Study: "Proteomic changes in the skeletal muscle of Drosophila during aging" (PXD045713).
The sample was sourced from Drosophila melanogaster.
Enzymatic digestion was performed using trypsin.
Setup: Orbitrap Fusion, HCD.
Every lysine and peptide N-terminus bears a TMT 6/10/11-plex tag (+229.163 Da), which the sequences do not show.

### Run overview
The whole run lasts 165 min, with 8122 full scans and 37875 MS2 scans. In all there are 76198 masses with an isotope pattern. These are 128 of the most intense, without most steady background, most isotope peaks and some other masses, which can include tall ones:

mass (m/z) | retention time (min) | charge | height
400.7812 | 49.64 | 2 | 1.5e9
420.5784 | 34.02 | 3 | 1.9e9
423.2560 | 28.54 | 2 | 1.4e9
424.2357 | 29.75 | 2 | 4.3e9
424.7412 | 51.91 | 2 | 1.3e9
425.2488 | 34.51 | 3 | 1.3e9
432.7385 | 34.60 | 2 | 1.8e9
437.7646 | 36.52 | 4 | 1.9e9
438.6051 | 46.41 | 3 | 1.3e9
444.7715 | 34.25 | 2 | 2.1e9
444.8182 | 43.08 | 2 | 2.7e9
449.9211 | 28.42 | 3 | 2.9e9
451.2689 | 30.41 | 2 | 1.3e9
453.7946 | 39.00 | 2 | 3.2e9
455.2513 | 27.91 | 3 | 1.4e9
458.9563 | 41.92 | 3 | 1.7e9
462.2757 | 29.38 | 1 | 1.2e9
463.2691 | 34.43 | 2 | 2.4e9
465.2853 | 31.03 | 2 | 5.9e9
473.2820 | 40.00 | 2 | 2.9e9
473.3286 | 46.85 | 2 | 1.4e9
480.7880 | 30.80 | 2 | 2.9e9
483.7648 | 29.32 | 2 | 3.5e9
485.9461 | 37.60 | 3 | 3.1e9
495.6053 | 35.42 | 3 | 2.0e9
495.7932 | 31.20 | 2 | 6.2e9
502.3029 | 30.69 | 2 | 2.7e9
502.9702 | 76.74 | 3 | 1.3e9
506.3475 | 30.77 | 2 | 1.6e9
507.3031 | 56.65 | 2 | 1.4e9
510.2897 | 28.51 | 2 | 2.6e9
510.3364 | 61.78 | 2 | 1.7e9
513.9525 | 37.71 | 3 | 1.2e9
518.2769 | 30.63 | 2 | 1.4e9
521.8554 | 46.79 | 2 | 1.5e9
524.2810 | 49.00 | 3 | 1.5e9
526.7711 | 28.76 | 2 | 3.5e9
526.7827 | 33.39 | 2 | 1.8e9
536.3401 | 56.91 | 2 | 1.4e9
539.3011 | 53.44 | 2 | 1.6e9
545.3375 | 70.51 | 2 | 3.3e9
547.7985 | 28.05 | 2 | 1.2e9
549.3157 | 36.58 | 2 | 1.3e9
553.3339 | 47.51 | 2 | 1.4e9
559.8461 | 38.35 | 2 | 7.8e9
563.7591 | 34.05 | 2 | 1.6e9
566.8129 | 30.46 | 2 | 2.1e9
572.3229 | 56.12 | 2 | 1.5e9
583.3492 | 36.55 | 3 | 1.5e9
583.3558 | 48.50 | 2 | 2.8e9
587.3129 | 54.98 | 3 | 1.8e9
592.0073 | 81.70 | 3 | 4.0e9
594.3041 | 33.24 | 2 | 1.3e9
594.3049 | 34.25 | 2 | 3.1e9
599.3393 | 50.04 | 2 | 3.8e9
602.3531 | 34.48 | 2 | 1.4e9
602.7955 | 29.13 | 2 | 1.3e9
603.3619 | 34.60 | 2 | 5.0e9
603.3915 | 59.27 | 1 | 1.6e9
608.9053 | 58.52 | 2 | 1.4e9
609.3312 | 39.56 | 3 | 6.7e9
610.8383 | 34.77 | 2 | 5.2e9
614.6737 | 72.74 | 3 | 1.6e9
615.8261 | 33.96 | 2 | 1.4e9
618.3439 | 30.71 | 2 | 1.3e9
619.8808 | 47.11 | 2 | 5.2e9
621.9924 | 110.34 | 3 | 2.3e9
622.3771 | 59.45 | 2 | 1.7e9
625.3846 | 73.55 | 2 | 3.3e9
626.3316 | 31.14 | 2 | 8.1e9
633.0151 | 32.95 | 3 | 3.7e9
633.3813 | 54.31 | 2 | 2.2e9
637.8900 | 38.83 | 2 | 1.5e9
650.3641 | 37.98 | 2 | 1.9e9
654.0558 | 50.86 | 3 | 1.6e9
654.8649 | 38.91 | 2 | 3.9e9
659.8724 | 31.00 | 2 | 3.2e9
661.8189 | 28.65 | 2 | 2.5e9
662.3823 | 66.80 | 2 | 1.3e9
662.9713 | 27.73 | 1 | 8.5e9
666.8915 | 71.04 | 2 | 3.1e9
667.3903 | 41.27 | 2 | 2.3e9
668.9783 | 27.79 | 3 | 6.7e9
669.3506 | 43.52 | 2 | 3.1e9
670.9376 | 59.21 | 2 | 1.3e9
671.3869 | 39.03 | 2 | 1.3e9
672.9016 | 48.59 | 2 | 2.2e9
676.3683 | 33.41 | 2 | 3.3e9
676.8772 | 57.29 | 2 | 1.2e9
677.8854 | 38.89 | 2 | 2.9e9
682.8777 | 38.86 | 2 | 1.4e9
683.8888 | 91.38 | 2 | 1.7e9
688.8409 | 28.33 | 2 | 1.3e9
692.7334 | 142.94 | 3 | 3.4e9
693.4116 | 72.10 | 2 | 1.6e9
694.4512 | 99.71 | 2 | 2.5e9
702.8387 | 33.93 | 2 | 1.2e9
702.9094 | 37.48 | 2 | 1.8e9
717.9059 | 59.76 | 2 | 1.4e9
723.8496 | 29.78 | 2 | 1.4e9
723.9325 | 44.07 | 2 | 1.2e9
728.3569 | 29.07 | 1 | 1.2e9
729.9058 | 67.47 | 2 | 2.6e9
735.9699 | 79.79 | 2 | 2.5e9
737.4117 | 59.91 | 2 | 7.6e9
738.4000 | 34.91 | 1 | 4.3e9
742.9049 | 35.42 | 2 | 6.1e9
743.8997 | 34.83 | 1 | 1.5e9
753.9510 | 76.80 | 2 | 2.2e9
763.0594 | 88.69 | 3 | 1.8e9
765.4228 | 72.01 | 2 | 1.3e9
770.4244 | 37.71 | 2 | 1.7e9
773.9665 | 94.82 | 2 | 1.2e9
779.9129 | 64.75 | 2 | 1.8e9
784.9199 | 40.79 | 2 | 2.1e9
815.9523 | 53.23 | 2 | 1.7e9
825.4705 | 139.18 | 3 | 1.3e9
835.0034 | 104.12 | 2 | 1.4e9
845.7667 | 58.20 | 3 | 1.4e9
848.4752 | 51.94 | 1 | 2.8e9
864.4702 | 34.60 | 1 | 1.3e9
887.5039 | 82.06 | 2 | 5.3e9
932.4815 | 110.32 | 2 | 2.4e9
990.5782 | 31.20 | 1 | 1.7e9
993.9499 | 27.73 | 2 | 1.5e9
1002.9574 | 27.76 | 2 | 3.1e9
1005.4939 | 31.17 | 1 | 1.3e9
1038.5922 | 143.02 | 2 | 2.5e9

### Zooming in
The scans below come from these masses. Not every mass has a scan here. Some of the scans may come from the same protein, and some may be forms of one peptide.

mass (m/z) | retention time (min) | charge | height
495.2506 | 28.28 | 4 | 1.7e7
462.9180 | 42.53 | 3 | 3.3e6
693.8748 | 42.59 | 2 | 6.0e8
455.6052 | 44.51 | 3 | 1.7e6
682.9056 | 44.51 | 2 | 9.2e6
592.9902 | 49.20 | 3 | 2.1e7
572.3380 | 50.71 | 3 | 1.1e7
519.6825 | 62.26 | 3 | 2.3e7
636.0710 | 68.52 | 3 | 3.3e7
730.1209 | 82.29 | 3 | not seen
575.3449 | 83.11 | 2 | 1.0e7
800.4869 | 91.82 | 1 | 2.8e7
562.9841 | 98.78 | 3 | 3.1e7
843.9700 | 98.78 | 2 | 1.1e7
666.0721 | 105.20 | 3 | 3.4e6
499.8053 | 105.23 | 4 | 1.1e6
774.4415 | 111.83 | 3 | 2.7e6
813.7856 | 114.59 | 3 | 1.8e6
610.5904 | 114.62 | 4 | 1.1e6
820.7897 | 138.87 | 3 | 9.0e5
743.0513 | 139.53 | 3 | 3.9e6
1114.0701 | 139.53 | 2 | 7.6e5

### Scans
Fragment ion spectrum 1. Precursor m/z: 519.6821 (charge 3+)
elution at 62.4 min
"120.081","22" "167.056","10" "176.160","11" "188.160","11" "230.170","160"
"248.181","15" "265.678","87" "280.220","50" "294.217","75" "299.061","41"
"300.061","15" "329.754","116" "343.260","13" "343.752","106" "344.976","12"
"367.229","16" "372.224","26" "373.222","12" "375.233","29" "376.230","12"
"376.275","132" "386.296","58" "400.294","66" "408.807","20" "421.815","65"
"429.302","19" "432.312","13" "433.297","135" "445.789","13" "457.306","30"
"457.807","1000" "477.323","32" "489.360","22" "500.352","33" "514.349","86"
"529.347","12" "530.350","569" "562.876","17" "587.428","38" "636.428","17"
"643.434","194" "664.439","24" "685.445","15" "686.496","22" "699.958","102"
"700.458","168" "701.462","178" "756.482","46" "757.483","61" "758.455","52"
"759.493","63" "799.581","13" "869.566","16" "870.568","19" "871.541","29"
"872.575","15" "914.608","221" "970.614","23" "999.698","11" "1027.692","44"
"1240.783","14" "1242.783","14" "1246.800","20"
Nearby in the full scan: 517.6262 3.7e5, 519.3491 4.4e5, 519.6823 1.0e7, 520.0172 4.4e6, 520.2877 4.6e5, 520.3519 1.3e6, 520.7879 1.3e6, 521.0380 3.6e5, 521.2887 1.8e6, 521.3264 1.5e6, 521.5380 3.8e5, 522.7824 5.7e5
Candidates, best first:
1. KVIDIPGK, almost certain, 99%
From: LP16180p (Q5U137)
Interpreted peaks:
  376.275 y1
  433.297 y2
  530.350 y3
  265.678 y3++
  643.434 y4
  758.455 y5
  871.541 y6
  970.614 y7
  587.428 b1
  294.217 b1++
  686.496 b2
  343.752 b2++
  799.581 b3
  400.294 b3++
  914.608 b4
  457.807 b4++
  1027.692 b5
  514.349 b5++
  562.876 b6++
  999.698 a5
  230.170 tag ion

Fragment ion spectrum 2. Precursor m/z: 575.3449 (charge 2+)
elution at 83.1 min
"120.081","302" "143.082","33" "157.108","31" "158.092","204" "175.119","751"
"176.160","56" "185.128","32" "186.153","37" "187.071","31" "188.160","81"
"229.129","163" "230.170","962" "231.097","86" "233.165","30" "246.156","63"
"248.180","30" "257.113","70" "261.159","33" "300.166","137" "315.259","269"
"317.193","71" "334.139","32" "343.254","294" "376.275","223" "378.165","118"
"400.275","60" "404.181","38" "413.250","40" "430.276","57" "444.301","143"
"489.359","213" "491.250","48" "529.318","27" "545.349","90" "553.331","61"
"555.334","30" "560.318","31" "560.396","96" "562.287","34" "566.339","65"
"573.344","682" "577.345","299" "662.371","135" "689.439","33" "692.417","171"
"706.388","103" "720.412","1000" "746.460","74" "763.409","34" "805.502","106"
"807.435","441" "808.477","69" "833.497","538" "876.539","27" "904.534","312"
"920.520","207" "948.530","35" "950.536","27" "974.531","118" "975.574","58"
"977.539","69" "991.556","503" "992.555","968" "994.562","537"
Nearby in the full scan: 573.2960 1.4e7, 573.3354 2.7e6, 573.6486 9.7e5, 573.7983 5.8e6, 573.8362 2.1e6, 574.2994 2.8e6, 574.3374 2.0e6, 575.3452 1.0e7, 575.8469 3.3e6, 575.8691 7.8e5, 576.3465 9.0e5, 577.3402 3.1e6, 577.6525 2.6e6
Candidates, best first:
1. LTEFLAAR, almost certain, 99%
From: Enhancer of mRNA-decapping protein 4 homolog (Ge-1, Q9VKK1)
Interpreted peaks:
  175.119 y1
  246.156 y2
  317.193 y3
  430.276 y4
  577.345 y5
  706.388 y6
  807.435 y7
  343.254 b1
  444.301 b2
  573.344 b3
  720.412 b4
  833.497 b5
  904.534 b6
  975.574 b7
  157.108 y1-H2O
  158.092 y1-NH3
  229.129 y2-NH3
  300.166 y3-NH3
  413.250 y4-NH3
  560.318 y5-NH3
  555.334 b3-H2O
  315.259 a1
  545.349 a3
  692.417 a4
  805.502 a5
  876.539 a6
  566.339 p-H2O++
  143.082 AA internal
  185.128 LA internal
  231.097 TE internal
  233.165 FL-CO internal
  261.159 FL internal
  378.165 TEF internal
  491.250 TEFL internal
  120.081 imm. F
  230.170 tag ion

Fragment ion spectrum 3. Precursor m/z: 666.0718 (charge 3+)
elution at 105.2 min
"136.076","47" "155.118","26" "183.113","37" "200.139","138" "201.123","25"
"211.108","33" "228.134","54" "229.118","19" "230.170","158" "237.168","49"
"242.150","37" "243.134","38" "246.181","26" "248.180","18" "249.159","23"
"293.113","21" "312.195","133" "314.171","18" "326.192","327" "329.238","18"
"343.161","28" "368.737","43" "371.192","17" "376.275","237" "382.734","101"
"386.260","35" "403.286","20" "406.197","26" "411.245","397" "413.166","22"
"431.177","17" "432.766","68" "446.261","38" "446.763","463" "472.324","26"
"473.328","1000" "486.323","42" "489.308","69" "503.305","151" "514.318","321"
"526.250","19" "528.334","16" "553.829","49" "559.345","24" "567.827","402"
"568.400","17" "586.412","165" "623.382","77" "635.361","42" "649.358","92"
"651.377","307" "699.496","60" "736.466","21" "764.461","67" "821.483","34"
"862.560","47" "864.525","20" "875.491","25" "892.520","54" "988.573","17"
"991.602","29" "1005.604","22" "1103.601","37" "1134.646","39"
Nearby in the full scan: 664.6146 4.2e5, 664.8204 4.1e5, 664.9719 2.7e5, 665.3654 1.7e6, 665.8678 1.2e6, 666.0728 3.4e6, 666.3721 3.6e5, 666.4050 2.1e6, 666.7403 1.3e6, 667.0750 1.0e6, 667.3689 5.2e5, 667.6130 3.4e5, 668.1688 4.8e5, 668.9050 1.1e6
Candidates, best first:
1. VGQHIGALEYLLPK, almost certain, 99%
From: AarF domain-containing kinase 1 (Adck1, Q9W133)
Interpreted peaks:
  376.275 y1
  473.328 y2
  237.168 y2++
  586.412 y3
  699.496 y4
  862.560 y5
  991.602 y6
  329.238 b1
  386.260 b2
  514.318 b3
  651.377 b4
  326.192 b4++
  764.461 b5
  382.734 b5++
  821.483 b6
  411.245 b6++
  892.520 b7
  446.763 b7++
  1005.604 b8
  503.305 b8++
  1134.646 b9
  567.827 b9++
  649.358 b10++
  568.400 y3-H2O
  875.491 b7-NH3
  988.573 b8-NH3
  486.323 a3
  623.382 a4
  736.466 a5
  864.525 a7
  242.150 IGA internal
  243.134 LE internal
  293.113 EY internal
  314.171 ALE internal
  371.192 GALE internal
  406.197 LEY internal
  136.076 imm. Y
  230.170 tag ion

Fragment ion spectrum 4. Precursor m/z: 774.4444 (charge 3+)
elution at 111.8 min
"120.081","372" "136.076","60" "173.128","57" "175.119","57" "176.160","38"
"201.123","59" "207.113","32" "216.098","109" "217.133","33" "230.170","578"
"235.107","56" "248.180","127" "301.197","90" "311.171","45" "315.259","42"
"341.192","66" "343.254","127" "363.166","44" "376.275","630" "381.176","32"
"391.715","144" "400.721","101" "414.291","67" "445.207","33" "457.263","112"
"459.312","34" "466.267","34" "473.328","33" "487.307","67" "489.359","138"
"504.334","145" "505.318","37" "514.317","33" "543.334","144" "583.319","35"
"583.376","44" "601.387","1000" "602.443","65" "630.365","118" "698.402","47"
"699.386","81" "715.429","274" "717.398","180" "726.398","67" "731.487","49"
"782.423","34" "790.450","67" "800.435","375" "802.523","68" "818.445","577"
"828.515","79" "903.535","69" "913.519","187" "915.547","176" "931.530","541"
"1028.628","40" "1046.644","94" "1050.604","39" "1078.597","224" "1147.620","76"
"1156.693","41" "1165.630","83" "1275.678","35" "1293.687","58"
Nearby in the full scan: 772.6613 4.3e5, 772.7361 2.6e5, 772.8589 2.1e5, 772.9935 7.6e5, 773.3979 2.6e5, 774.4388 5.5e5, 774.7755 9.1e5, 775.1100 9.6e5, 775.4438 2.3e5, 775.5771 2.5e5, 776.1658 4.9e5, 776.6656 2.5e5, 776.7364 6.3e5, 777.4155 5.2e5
Candidates, best first:
1. LAESSTLFSQISLNPQK, almost certain, 99%
From: Dystrophin, isoforms A/C/F/G/H (Dys, Q9VDW6)
Interpreted peaks:
  376.275 y1
  504.334 y2
  601.387 y3
  301.197 y3++
  715.429 y4
  828.515 y5
  915.547 y6
  1028.628 y7
  1156.693 y8
  343.254 b1
  414.291 b2
  543.334 b3
  630.365 b4
  717.398 b5
  818.445 b6
  931.530 b7
  1078.597 b8
  1165.630 b9
  1293.687 b10
  487.307 y2-NH3
  583.376 y3-H2O
  698.402 y4-NH3
  699.386 b5-H2O
  800.435 b6-H2O
  913.519 b7-H2O
  1147.620 b9-H2O
  1275.678 b10-H2O
  315.259 a1
  790.450 a6
  903.535 a7
  1050.604 a8
  173.128 IS-CO internal
  201.123 IS internal
  207.113 FS-CO internal
  216.098 SQ internal
  235.107 FS internal
  363.166 FSQ internal
  120.081 imm. F
  230.170 tag ion

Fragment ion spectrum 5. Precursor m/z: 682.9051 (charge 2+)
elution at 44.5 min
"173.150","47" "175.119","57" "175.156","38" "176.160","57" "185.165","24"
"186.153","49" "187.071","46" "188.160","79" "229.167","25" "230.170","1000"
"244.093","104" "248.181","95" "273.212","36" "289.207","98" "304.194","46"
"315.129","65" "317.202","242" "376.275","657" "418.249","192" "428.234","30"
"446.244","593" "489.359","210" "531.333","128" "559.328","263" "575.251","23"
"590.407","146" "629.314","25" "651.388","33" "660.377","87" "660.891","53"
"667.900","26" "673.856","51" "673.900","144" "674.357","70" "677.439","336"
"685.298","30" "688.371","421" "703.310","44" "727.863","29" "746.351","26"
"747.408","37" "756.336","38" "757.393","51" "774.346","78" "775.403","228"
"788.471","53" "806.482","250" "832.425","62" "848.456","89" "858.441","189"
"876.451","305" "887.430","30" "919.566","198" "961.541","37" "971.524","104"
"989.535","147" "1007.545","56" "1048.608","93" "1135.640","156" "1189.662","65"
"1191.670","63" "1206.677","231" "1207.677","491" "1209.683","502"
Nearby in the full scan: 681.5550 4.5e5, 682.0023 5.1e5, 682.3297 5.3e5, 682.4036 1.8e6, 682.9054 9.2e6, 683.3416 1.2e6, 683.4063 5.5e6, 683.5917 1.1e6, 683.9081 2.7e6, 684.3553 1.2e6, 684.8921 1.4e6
Candidates, best first:
1. SEIESTIK, almost certain, 99%
From: Dystrophin, isoforms A/C/F/G/H (Dys, Q9VDW6)
Interpreted peaks:
  376.275 y1
  489.359 y2
  590.407 y3
  677.439 y4
  806.482 y5
  919.566 y6
  1048.608 y7
  317.202 b1
  446.244 b2
  559.328 b3
  688.371 b4
  775.403 b5
  876.451 b6
  989.535 b7
  788.471 y5-H2O
  428.234 b2-H2O
  757.393 b5-H2O
  858.441 b6-H2O
  971.524 b7-H2O
  289.207 a1
  418.249 a2
  531.333 a3
  660.377 a4
  747.408 a5
  848.456 a6
  961.541 a7
  673.900 p-H2O++
  230.170 tag ion

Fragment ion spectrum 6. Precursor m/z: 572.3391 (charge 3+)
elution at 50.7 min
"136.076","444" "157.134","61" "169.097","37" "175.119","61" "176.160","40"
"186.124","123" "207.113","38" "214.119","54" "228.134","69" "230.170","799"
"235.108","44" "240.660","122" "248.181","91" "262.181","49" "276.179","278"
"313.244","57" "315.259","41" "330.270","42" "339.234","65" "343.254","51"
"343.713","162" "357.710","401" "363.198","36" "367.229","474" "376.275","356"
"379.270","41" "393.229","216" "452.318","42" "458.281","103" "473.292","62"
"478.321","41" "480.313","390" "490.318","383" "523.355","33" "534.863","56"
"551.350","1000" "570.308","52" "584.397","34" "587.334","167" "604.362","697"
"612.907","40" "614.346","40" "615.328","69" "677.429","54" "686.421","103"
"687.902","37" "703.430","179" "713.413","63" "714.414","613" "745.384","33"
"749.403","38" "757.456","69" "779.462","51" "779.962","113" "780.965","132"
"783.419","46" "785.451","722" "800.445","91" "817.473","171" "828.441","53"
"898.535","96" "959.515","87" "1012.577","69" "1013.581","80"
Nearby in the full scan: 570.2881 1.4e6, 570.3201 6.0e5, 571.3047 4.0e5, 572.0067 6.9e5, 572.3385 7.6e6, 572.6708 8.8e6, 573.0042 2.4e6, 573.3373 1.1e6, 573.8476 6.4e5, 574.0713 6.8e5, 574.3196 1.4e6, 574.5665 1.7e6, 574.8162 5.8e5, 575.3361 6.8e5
Candidates, best first:
1. HLAYAINVNNK, almost certain, 99%
From: Enhancer of mRNA-decapping protein 4 homolog (Ge-1, Q9VKK1)
Interpreted peaks:
  376.275 y1
  490.318 y2
  604.362 y3
  703.430 y4
  817.473 y5
  367.229 b1
  480.313 b2
  240.660 b2++
  551.350 b3
  276.179 b3++
  714.414 b4
  357.710 b4++
  785.451 b5
  393.229 b5++
  898.535 b6
  1012.577 b7
  473.292 y2-NH3
  587.334 y3-NH3
  800.445 y5-NH3
  339.234 a1
  452.318 a2
  523.355 a3
  686.421 a4
  757.456 a5
  186.124 NV-CO internal
  207.113 AY-CO internal
  214.119 NV internal
  228.134 IN internal
  235.108 AY internal
  136.076 imm. Y
  230.170 tag ion
  1013.581 b7 iso1

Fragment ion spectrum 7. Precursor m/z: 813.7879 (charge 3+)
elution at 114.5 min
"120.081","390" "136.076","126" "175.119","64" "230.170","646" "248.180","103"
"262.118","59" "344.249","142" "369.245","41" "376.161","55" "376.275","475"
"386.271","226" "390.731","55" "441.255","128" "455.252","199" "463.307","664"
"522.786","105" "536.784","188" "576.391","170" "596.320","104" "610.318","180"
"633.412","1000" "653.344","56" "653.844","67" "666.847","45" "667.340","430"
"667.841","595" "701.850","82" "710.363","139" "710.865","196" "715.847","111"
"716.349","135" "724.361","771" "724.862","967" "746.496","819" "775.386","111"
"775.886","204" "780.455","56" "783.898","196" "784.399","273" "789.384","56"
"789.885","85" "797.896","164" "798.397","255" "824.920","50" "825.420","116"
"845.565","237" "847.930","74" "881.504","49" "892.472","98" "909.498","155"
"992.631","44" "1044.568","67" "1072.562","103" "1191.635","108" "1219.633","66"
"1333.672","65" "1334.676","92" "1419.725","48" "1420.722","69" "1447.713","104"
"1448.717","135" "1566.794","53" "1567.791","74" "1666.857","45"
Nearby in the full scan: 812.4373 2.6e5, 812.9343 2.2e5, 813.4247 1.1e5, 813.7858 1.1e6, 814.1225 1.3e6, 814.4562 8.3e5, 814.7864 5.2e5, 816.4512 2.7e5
Candidates, best first:
1. RPPAEEYFNNFVLGLSK, almost certain, 99%
From: Transporter (Q1RKX2)
Interpreted peaks:
  376.275 y1
  463.307 y2
  576.391 y3
  633.412 y4
  746.496 y5
  845.565 y6
  992.631 y7
  386.271 b1
  780.455 b5
  390.731 b5++
  909.498 b6
  455.252 b6++
  1072.562 b7
  536.784 b7++
  1219.633 b8
  610.318 b8++
  1333.672 b9
  667.340 b9++
  1447.713 b10
  724.361 b10++
  797.896 b11++
  892.472 b6-NH3
  715.847 b10-NH3++
  789.384 b11-NH3++
  881.504 a6
  1044.568 a7
  1191.635 a8
  1419.725 a10
  262.118 FN internal
  376.161 FNN internal
  120.081 imm. F
  136.076 imm. Y
  230.170 tag ion
  667.841 b9++ iso1
  716.349 b10-NH3++ iso1
  724.862 b10++ iso1
  789.885 b11-NH3++ iso1
  798.397 b11++ iso1
  1334.676 b9 iso1
  1420.722 a10 iso1
  1448.717 b10 iso1

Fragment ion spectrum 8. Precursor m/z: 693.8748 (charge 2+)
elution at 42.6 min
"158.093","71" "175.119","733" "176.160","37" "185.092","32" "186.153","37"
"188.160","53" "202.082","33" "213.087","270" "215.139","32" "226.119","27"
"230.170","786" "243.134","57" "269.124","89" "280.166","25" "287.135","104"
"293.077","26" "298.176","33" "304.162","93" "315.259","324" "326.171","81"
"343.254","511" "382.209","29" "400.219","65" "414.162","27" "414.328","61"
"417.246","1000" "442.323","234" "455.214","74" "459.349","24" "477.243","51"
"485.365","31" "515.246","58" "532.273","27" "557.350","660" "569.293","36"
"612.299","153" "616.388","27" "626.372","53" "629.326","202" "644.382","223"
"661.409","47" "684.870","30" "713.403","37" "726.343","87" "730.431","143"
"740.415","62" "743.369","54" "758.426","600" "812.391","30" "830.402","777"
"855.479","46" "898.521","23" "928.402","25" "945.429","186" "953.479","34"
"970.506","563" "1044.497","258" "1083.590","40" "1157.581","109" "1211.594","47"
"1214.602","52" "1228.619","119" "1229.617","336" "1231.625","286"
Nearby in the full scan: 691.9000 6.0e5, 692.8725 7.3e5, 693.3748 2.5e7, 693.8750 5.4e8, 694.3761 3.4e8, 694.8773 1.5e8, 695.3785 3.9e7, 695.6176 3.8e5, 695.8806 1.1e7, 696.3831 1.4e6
Candidates, best first:
1. LVDSNPDIER, almost certain, 99%
From: ATP synthase-coupling factor 6, mitochondrial (ATPsynCF6, Q24407)
Interpreted peaks:
  175.119 y1
  304.162 y2
  417.246 y3
  532.273 y4
  629.326 y5
  743.369 y6
  830.402 y7
  945.429 y8
  1044.497 y9
  343.254 b1
  442.323 b2
  557.350 b3
  644.382 b4
  758.426 b5
  855.479 b6
  970.506 b7
  1083.590 b8
  158.093 y1-NH3
  287.135 y2-NH3
  400.219 y3-NH3
  515.246 y4-NH3
  612.299 y5-NH3
  726.343 y6-NH3
  812.391 y7-H2O
  928.402 y8-NH3
  626.372 b4-H2O
  740.415 b5-H2O
  953.479 b7-NH3
  315.259 a1
  414.328 a2
  616.388 a4
  730.431 a5
  684.870 p-H2O++
  185.092 PD-CO internal
  202.082 SN internal
  213.087 PD internal
  215.139 IE-CO internal
  243.134 IE internal
  326.171 PDI internal
  414.162 DSNP internal
  455.214 PDIE internal
  230.170 tag ion

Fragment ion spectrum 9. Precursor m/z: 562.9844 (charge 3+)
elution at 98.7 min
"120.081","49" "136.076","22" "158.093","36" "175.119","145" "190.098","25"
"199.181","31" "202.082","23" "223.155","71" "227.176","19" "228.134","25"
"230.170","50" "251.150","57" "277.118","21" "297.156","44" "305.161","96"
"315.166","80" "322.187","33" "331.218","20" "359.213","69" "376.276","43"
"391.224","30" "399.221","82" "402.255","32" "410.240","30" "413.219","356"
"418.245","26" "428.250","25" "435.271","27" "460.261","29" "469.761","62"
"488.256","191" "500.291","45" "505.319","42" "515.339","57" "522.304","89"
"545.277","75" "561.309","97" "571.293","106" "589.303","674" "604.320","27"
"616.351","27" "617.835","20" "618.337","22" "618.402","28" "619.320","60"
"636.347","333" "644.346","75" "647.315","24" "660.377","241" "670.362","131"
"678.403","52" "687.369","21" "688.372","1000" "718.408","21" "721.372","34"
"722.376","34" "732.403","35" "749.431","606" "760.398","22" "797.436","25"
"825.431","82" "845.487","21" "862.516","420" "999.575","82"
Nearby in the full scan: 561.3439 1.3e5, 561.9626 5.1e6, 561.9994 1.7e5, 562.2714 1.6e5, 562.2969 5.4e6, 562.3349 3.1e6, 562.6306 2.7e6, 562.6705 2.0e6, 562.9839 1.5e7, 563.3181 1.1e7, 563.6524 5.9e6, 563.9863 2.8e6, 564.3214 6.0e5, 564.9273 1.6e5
Candidates, best first:
1. EETVHLLNSLFR, almost certain, 99%
From: GH07914p (BG:DS00941.11, Q961T9)
Interpreted peaks:
  175.119 y1
  322.187 y2
  435.271 y3
  522.304 y4
  636.347 y5
  749.431 y6
  862.516 y7
  999.575 y8
  500.291 y8++
  359.213 b1
  488.256 b2
  589.303 b3
  688.372 b4
  825.431 b5
  413.219 b5++
  469.761 b6++
  158.093 y1-NH3
  305.161 y2-NH3
  418.245 y3-NH3
  618.337 y5-H2O
  619.320 y5-NH3
  732.403 y6-NH3
  845.487 y7-NH3
  571.293 b3-H2O
  670.362 b4-H2O
  617.835 b9-H2O++
  331.218 a1
  460.261 a2
  561.309 a3
  660.377 a4
  797.436 a5
  199.181 LL-CO internal
  202.082 NS internal
  223.155 HL-CO internal
  227.176 LL internal
  228.134 LN internal
  251.150 HL internal
  297.156 LNS-H2O internal
  315.166 LNS internal
  428.250 LLNS internal
  120.081 imm. F
  230.170 tag ion

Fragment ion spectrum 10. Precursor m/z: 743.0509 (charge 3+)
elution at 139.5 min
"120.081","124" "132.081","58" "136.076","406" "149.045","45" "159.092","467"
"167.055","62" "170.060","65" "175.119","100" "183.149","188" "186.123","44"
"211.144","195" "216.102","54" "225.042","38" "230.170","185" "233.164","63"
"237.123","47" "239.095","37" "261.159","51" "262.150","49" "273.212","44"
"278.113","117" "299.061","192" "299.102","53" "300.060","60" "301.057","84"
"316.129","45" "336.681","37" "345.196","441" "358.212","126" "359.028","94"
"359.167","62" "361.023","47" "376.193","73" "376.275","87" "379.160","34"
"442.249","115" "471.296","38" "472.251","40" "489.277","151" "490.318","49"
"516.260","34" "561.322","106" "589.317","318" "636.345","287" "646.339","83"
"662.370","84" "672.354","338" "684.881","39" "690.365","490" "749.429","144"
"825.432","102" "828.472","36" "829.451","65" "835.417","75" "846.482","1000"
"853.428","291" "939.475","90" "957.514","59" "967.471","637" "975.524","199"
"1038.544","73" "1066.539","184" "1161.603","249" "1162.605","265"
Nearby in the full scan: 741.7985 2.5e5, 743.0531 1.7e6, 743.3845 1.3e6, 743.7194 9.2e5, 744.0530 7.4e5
Candidates, best first:
1. DPFTYNVWEPLFLNSR, almost certain, 99%
From: FI18814p1 (Dmel\CG32017, Q8IM93)
Interpreted peaks:
  175.119 y1
  262.150 y2
  376.193 y3
  489.277 y4
  636.345 y5
  749.429 y6
  846.482 y7
  975.524 y8
  1161.603 y9
  345.196 b1
  442.249 b2
  589.317 b3
  690.365 b4
  853.428 b5
  967.471 b6
  1066.539 b7
  359.167 y3-NH3
  472.251 y4-NH3
  828.472 y7-H2O
  829.451 y7-NH3
  957.514 y8-H2O
  672.354 b4-H2O
  835.417 b5-H2O
  561.322 a3
  662.370 a4
  825.432 a5
  939.475 a6
  1038.544 a7
  183.149 PL-CO internal
  211.144 PL internal
  233.164 LF-CO internal
  261.159 LF internal
  278.113 YN internal
  316.129 WE internal
  358.212 PLF internal
  379.160 TYN internal
  471.296 PLFL internal
  120.081 imm. F
  136.076 imm. Y
  159.092 imm. W
  230.170 tag ion
  1162.605 y9 iso1

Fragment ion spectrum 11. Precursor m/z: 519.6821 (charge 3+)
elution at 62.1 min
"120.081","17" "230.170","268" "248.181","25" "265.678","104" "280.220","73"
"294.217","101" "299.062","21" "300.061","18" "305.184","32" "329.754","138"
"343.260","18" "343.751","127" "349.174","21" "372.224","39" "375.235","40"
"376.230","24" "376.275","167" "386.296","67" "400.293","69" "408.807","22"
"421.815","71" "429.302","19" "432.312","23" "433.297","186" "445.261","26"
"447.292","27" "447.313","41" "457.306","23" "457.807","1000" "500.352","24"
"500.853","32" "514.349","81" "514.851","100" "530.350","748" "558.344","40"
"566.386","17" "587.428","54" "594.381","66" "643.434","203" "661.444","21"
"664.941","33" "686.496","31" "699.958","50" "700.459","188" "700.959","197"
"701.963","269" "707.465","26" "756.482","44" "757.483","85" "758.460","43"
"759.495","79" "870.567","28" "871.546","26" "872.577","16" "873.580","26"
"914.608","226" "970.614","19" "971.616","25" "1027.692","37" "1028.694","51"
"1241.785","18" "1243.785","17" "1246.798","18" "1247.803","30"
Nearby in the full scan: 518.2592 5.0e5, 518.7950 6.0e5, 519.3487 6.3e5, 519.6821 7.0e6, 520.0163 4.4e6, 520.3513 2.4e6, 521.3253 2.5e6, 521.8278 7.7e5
Same precursor as scan 1 and at about the same time. The peaks in common include that scan's y1, y2, y3, y3++, y4, y5, y6 and y7.
Candidates, best first:
1. KVIDIPGK, almost certain, 99%
From: LP16180p (Q5U137)
Interpreted peaks:
  376.275 y1
  433.297 y2
  530.350 y3
  265.678 y3++
  643.434 y4
  758.460 y5
  871.546 y6
  970.614 y7
  587.428 b1
  294.217 b1++
  686.496 b2
  343.751 b2++
  400.293 b3++
  914.608 b4
  457.807 b4++
  1027.692 b5
  514.349 b5++
  230.170 tag ion
  514.851 b5++ iso1

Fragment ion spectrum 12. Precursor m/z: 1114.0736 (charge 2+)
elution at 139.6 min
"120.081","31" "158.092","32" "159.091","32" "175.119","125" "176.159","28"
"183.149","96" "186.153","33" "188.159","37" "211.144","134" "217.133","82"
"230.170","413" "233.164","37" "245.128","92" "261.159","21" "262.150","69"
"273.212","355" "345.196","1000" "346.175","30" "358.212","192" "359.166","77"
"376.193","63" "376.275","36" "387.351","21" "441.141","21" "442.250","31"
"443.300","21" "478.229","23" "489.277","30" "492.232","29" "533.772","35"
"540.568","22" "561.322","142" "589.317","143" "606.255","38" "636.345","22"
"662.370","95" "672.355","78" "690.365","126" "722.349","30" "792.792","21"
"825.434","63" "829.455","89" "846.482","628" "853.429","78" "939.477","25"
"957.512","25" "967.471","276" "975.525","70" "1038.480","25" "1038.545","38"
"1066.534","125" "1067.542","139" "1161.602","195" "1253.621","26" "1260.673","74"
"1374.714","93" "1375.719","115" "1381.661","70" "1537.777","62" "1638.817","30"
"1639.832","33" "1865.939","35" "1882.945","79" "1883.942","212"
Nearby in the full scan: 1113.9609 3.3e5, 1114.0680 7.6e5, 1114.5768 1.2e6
The same neutral mass as scan 10, at another charge and at about the same time. Shared peaks include scan 10's y1, y2, y3, y4, y5, y7, y8 and y9.
Candidates, best first:
1. DPFTYNVWEPLFLNSR, almost certain, 99%
From: FI18814p1 (Dmel\CG32017, Q8IM93)
Interpreted peaks:
  175.119 y1
  262.150 y2
  376.193 y3
  489.277 y4
  636.345 y5
  846.482 y7
  975.525 y8
  1161.602 y9
  1260.673 y10
  1374.714 y11
  1537.777 y12
  1638.817 y13
  1882.945 y15
  345.196 b1
  442.250 b2
  589.317 b3
  690.365 b4
  853.429 b5
  967.471 b6
  1066.534 b7
  1381.661 b9
  158.092 y1-NH3
  359.166 y3-NH3
  829.455 y7-NH3
  957.512 y8-H2O
  672.355 b4-H2O
  561.322 a3
  662.370 a4
  825.434 a5
  939.477 a6
  1038.545 a7
  183.149 PL-CO internal
  211.144 PL internal
  217.133 PF-CO internal
  233.164 LF-CO internal
  245.128 PF internal
  261.159 LF internal
  346.175 PFT internal
  358.212 PLF internal
  478.229 TYNV internal
  722.349 PFTYNV internal
  120.081 imm. F
  159.091 imm. W
  230.170 tag ion
  1067.542 b7 iso1
  1375.719 y11 iso1
  1639.832 y13 iso1

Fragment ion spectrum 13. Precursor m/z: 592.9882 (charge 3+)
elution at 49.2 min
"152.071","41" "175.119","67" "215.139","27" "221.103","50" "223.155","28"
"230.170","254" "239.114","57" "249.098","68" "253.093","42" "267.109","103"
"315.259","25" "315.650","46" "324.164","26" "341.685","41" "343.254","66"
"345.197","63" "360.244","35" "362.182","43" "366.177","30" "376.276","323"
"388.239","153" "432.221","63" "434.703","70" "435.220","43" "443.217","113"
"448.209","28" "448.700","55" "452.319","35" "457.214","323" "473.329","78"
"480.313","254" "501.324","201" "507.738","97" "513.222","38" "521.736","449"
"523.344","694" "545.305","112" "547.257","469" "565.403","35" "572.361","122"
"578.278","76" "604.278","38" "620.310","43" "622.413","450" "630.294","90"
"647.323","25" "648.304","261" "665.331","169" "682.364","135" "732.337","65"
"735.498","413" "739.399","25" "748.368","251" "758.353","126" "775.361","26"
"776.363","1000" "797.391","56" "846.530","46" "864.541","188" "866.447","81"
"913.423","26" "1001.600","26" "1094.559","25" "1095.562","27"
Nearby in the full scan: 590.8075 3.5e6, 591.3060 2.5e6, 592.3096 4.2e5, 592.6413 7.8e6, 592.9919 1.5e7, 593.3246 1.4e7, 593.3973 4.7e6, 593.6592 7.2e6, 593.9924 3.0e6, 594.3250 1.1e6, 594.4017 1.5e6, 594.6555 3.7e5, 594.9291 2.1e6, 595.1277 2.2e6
Candidates, best first:
1. DSDTQHELVFK, almost certain, 99%
From: Alpha-mannosidase (LManV, Q9VLI0)
Interpreted peaks:
  376.276 y1
  523.344 y2
  622.413 y3
  735.498 y4
  864.541 y5
  1001.600 y6
  345.197 b1
  547.257 b3
  648.304 b4
  776.363 b5
  913.423 b6
  457.214 b6++
  521.736 b7++
  578.278 b8++
  846.530 y5-H2O
  630.294 b4-H2O
  758.353 b5-H2O
  448.209 b6-H2O++
  448.700 b6-NH3++
  513.222 b7-NH3++
  620.310 a4
  748.368 a5
  239.114 HE-CO internal
  249.098 HE-H2O internal
  267.109 HE internal
  230.170 tag ion

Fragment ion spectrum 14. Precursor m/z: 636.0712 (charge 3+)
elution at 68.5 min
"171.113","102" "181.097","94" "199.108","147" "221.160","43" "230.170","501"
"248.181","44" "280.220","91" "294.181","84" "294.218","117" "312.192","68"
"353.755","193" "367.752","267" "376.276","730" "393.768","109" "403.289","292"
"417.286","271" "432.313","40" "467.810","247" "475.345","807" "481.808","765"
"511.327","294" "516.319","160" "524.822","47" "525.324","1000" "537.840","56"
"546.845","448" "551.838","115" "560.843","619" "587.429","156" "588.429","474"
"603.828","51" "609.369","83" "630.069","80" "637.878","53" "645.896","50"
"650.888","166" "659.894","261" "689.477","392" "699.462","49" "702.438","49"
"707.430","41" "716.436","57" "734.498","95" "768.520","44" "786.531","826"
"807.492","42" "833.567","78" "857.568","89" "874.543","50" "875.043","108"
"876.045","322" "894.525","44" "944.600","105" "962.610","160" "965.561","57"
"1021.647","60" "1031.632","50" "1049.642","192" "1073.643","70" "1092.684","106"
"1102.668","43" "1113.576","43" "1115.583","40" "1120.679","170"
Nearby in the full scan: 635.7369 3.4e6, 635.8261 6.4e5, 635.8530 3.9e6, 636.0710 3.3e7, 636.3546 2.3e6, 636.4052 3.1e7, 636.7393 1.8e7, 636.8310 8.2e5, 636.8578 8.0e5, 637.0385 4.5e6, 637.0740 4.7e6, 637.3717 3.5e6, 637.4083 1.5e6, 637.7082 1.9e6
Candidates, best first:
1. KFVESAPTIVK, almost certain, 99%
From: GM03767p (mRpL12, Q9VSR5)
Interpreted peaks:
  376.276 y1
  475.345 y2
  588.429 y3
  689.477 y4
  786.531 y5
  393.768 y5++
  857.568 y6
  944.600 y7
  1073.643 y8
  587.429 b1
  294.218 b1++
  734.498 b2
  367.752 b2++
  833.567 b3
  417.286 b3++
  962.610 b4
  481.808 b4++
  1049.642 b5
  525.324 b5++
  1120.679 b6
  560.843 b6++
  609.369 b7++
  659.894 b8++
  716.436 b9++
  768.520 y5-H2O
  1031.632 b5-H2O
  516.319 b5-H2O++
  1102.668 b6-H2O
  551.838 b6-H2O++
  650.888 b8-H2O++
  707.430 b9-H2O++
  1021.647 a5
  1092.684 a6
  630.069 p-H2O+++
  171.113 PT-CO internal
  181.097 PT-H2O internal
  199.108 PT internal
  294.181 PTI-H2O internal
  312.192 PTI internal
  230.170 tag ion

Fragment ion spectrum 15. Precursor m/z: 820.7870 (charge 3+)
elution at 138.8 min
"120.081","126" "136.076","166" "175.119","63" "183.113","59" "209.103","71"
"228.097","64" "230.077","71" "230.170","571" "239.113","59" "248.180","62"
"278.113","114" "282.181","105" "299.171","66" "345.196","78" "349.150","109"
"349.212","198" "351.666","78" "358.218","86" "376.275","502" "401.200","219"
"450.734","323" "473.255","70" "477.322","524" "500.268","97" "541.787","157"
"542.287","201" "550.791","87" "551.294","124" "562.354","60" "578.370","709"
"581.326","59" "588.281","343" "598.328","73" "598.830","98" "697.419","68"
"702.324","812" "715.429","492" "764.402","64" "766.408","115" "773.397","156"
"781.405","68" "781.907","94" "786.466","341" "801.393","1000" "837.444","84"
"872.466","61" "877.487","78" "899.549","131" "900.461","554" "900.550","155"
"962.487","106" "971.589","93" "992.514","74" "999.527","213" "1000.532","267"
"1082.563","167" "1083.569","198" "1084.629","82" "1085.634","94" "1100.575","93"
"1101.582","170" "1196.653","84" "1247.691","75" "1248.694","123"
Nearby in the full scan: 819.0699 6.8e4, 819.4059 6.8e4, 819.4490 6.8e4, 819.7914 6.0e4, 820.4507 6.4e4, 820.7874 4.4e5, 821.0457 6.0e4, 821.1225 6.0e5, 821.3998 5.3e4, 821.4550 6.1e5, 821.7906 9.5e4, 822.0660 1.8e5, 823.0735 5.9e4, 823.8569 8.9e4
Candidates, best first:
1. DGADNVVVTLYNALAHTTK, almost certain, 99%
From: Alpha-mannosidase (LManV, Q9VLI0)
Interpreted peaks:
  376.275 y1
  477.322 y2
  578.370 y3
  715.429 y4
  358.218 y4++
  786.466 y5
  899.549 y6
  1084.629 y8
  1247.691 y9
  345.196 b1
  473.255 b3
  588.281 b4
  702.324 b5
  801.393 b6
  900.461 b7
  999.527 b8
  1100.575 b9
  992.514 b17++
  697.419 y4-H2O
  349.212 y4-H2O++
  1082.563 b9-H2O
  773.397 a6
  872.466 a7
  209.103 AH internal
  230.077 DN internal
  239.113 HT internal
  278.113 YN internal
  299.171 NAL internal
  349.150 YNA internal
  136.076 imm. Y
  230.170 tag ion
  1000.532 b8 iso1
  1083.569 b9-H2O iso1
  1085.634 y8 iso1

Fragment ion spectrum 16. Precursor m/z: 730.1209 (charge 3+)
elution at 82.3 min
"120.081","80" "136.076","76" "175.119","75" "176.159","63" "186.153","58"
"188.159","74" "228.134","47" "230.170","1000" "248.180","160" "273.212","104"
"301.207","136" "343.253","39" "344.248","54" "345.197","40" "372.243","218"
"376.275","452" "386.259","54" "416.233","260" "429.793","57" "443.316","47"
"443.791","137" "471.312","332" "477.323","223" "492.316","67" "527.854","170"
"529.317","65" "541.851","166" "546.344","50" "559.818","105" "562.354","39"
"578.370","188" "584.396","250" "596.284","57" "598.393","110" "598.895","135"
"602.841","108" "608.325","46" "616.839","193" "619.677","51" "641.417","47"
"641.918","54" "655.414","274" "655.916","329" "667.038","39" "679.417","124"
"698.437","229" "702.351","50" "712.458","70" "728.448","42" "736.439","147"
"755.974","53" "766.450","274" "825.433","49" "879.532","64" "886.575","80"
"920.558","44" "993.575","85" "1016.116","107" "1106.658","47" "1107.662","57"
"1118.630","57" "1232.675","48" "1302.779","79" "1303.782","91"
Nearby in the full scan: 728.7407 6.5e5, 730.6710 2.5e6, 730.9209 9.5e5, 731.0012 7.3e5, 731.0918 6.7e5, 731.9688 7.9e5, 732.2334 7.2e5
Candidates, best first:
1. ADLKPVLNISTTTK, almost certain, 99%
From: Putative helicase Ski2 (tst, Q9BI21)
Interpreted peaks:
  376.275 y1
  477.323 y2
  578.370 y3
  679.417 y4
  766.450 y5
  879.532 y6
  993.575 y7
  1106.658 y8
  1302.779 y10
  301.207 b1
  416.233 b2
  529.317 b3
  886.575 b4
  443.791 b4++
  492.316 b5++
  541.851 b6++
  598.393 b7++
  655.414 b8++
  273.212 a1
  230.170 tag ion
  598.895 b7++ iso1
  655.916 b8++ iso1
  1107.662 y8 iso1
  1303.782 y10 iso1

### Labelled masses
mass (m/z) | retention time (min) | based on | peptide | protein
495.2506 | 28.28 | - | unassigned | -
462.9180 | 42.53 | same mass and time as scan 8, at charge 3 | LVDSNPDIER | ATPsynCF6
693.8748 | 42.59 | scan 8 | LVDSNPDIER | ATPsynCF6
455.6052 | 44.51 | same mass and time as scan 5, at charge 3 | SEIESTIK | Dys
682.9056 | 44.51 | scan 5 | SEIESTIK | Dys
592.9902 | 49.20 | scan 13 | DSDTQHELVFK | LManV
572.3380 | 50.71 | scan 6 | HLAYAINVNNK | Ge-1
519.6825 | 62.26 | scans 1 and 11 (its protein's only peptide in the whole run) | KVIDIPGK | LP16180p (Q5U137) (rests on one peptide)
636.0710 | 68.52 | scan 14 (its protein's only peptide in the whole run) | KFVESAPTIVK | mRpL12 (rests on one peptide)
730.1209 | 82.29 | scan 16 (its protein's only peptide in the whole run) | ADLKPVLNISTTTK | tst (rests on one peptide)
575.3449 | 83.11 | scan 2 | LTEFLAAR | Ge-1
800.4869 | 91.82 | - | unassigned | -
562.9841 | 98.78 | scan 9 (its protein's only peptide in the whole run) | EETVHLLNSLFR | GH07914p (Q961T9) (rests on one peptide)
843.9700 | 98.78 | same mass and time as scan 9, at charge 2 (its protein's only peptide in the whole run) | EETVHLLNSLFR | GH07914p (Q961T9) (rests on one peptide)
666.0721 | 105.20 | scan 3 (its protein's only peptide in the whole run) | VGQHIGALEYLLPK | Adck1 (rests on one peptide)
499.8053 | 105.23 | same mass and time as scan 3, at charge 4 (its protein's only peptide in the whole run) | VGQHIGALEYLLPK | Adck1 (rests on one peptide)
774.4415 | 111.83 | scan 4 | LAESSTLFSQISLNPQK | Dys
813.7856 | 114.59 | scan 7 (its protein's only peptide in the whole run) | RPPAEEYFNNFVLGLSK | Transporter (Q1RKX2) (rests on one peptide)
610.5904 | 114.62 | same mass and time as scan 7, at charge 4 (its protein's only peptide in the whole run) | RPPAEEYFNNFVLGLSK | Transporter (Q1RKX2) (rests on one peptide)
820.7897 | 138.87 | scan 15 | DGADNVVVTLYNALAHTTK | LManV
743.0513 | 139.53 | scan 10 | DPFTYNVWEPLFLNSR | FI18814p1 (Q8IM93)
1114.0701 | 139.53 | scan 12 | DPFTYNVWEPLFLNSR | FI18814p1 (Q8IM93)

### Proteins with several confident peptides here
- Scans 2 and 6: 2 peptides of Enhancer of mRNA-decapping protein 4 homolog (Ge-1, Q9VKK1). These scans cover residues 152-162 and 975-982 of its 1354 residues.
- Scans 4 and 5: 2 peptides of Dystrophin, isoforms A/C/F/G/H (Dys, Q9VDW6). These scans cover residues 1432-1439 and 1705-1721 of its 3598 residues.
- Scans 13 and 15: 2 peptides of Alpha-mannosidase (LManV, Q9VLI0). These scans cover residues 475-493 and 533-543 of its 982 residues.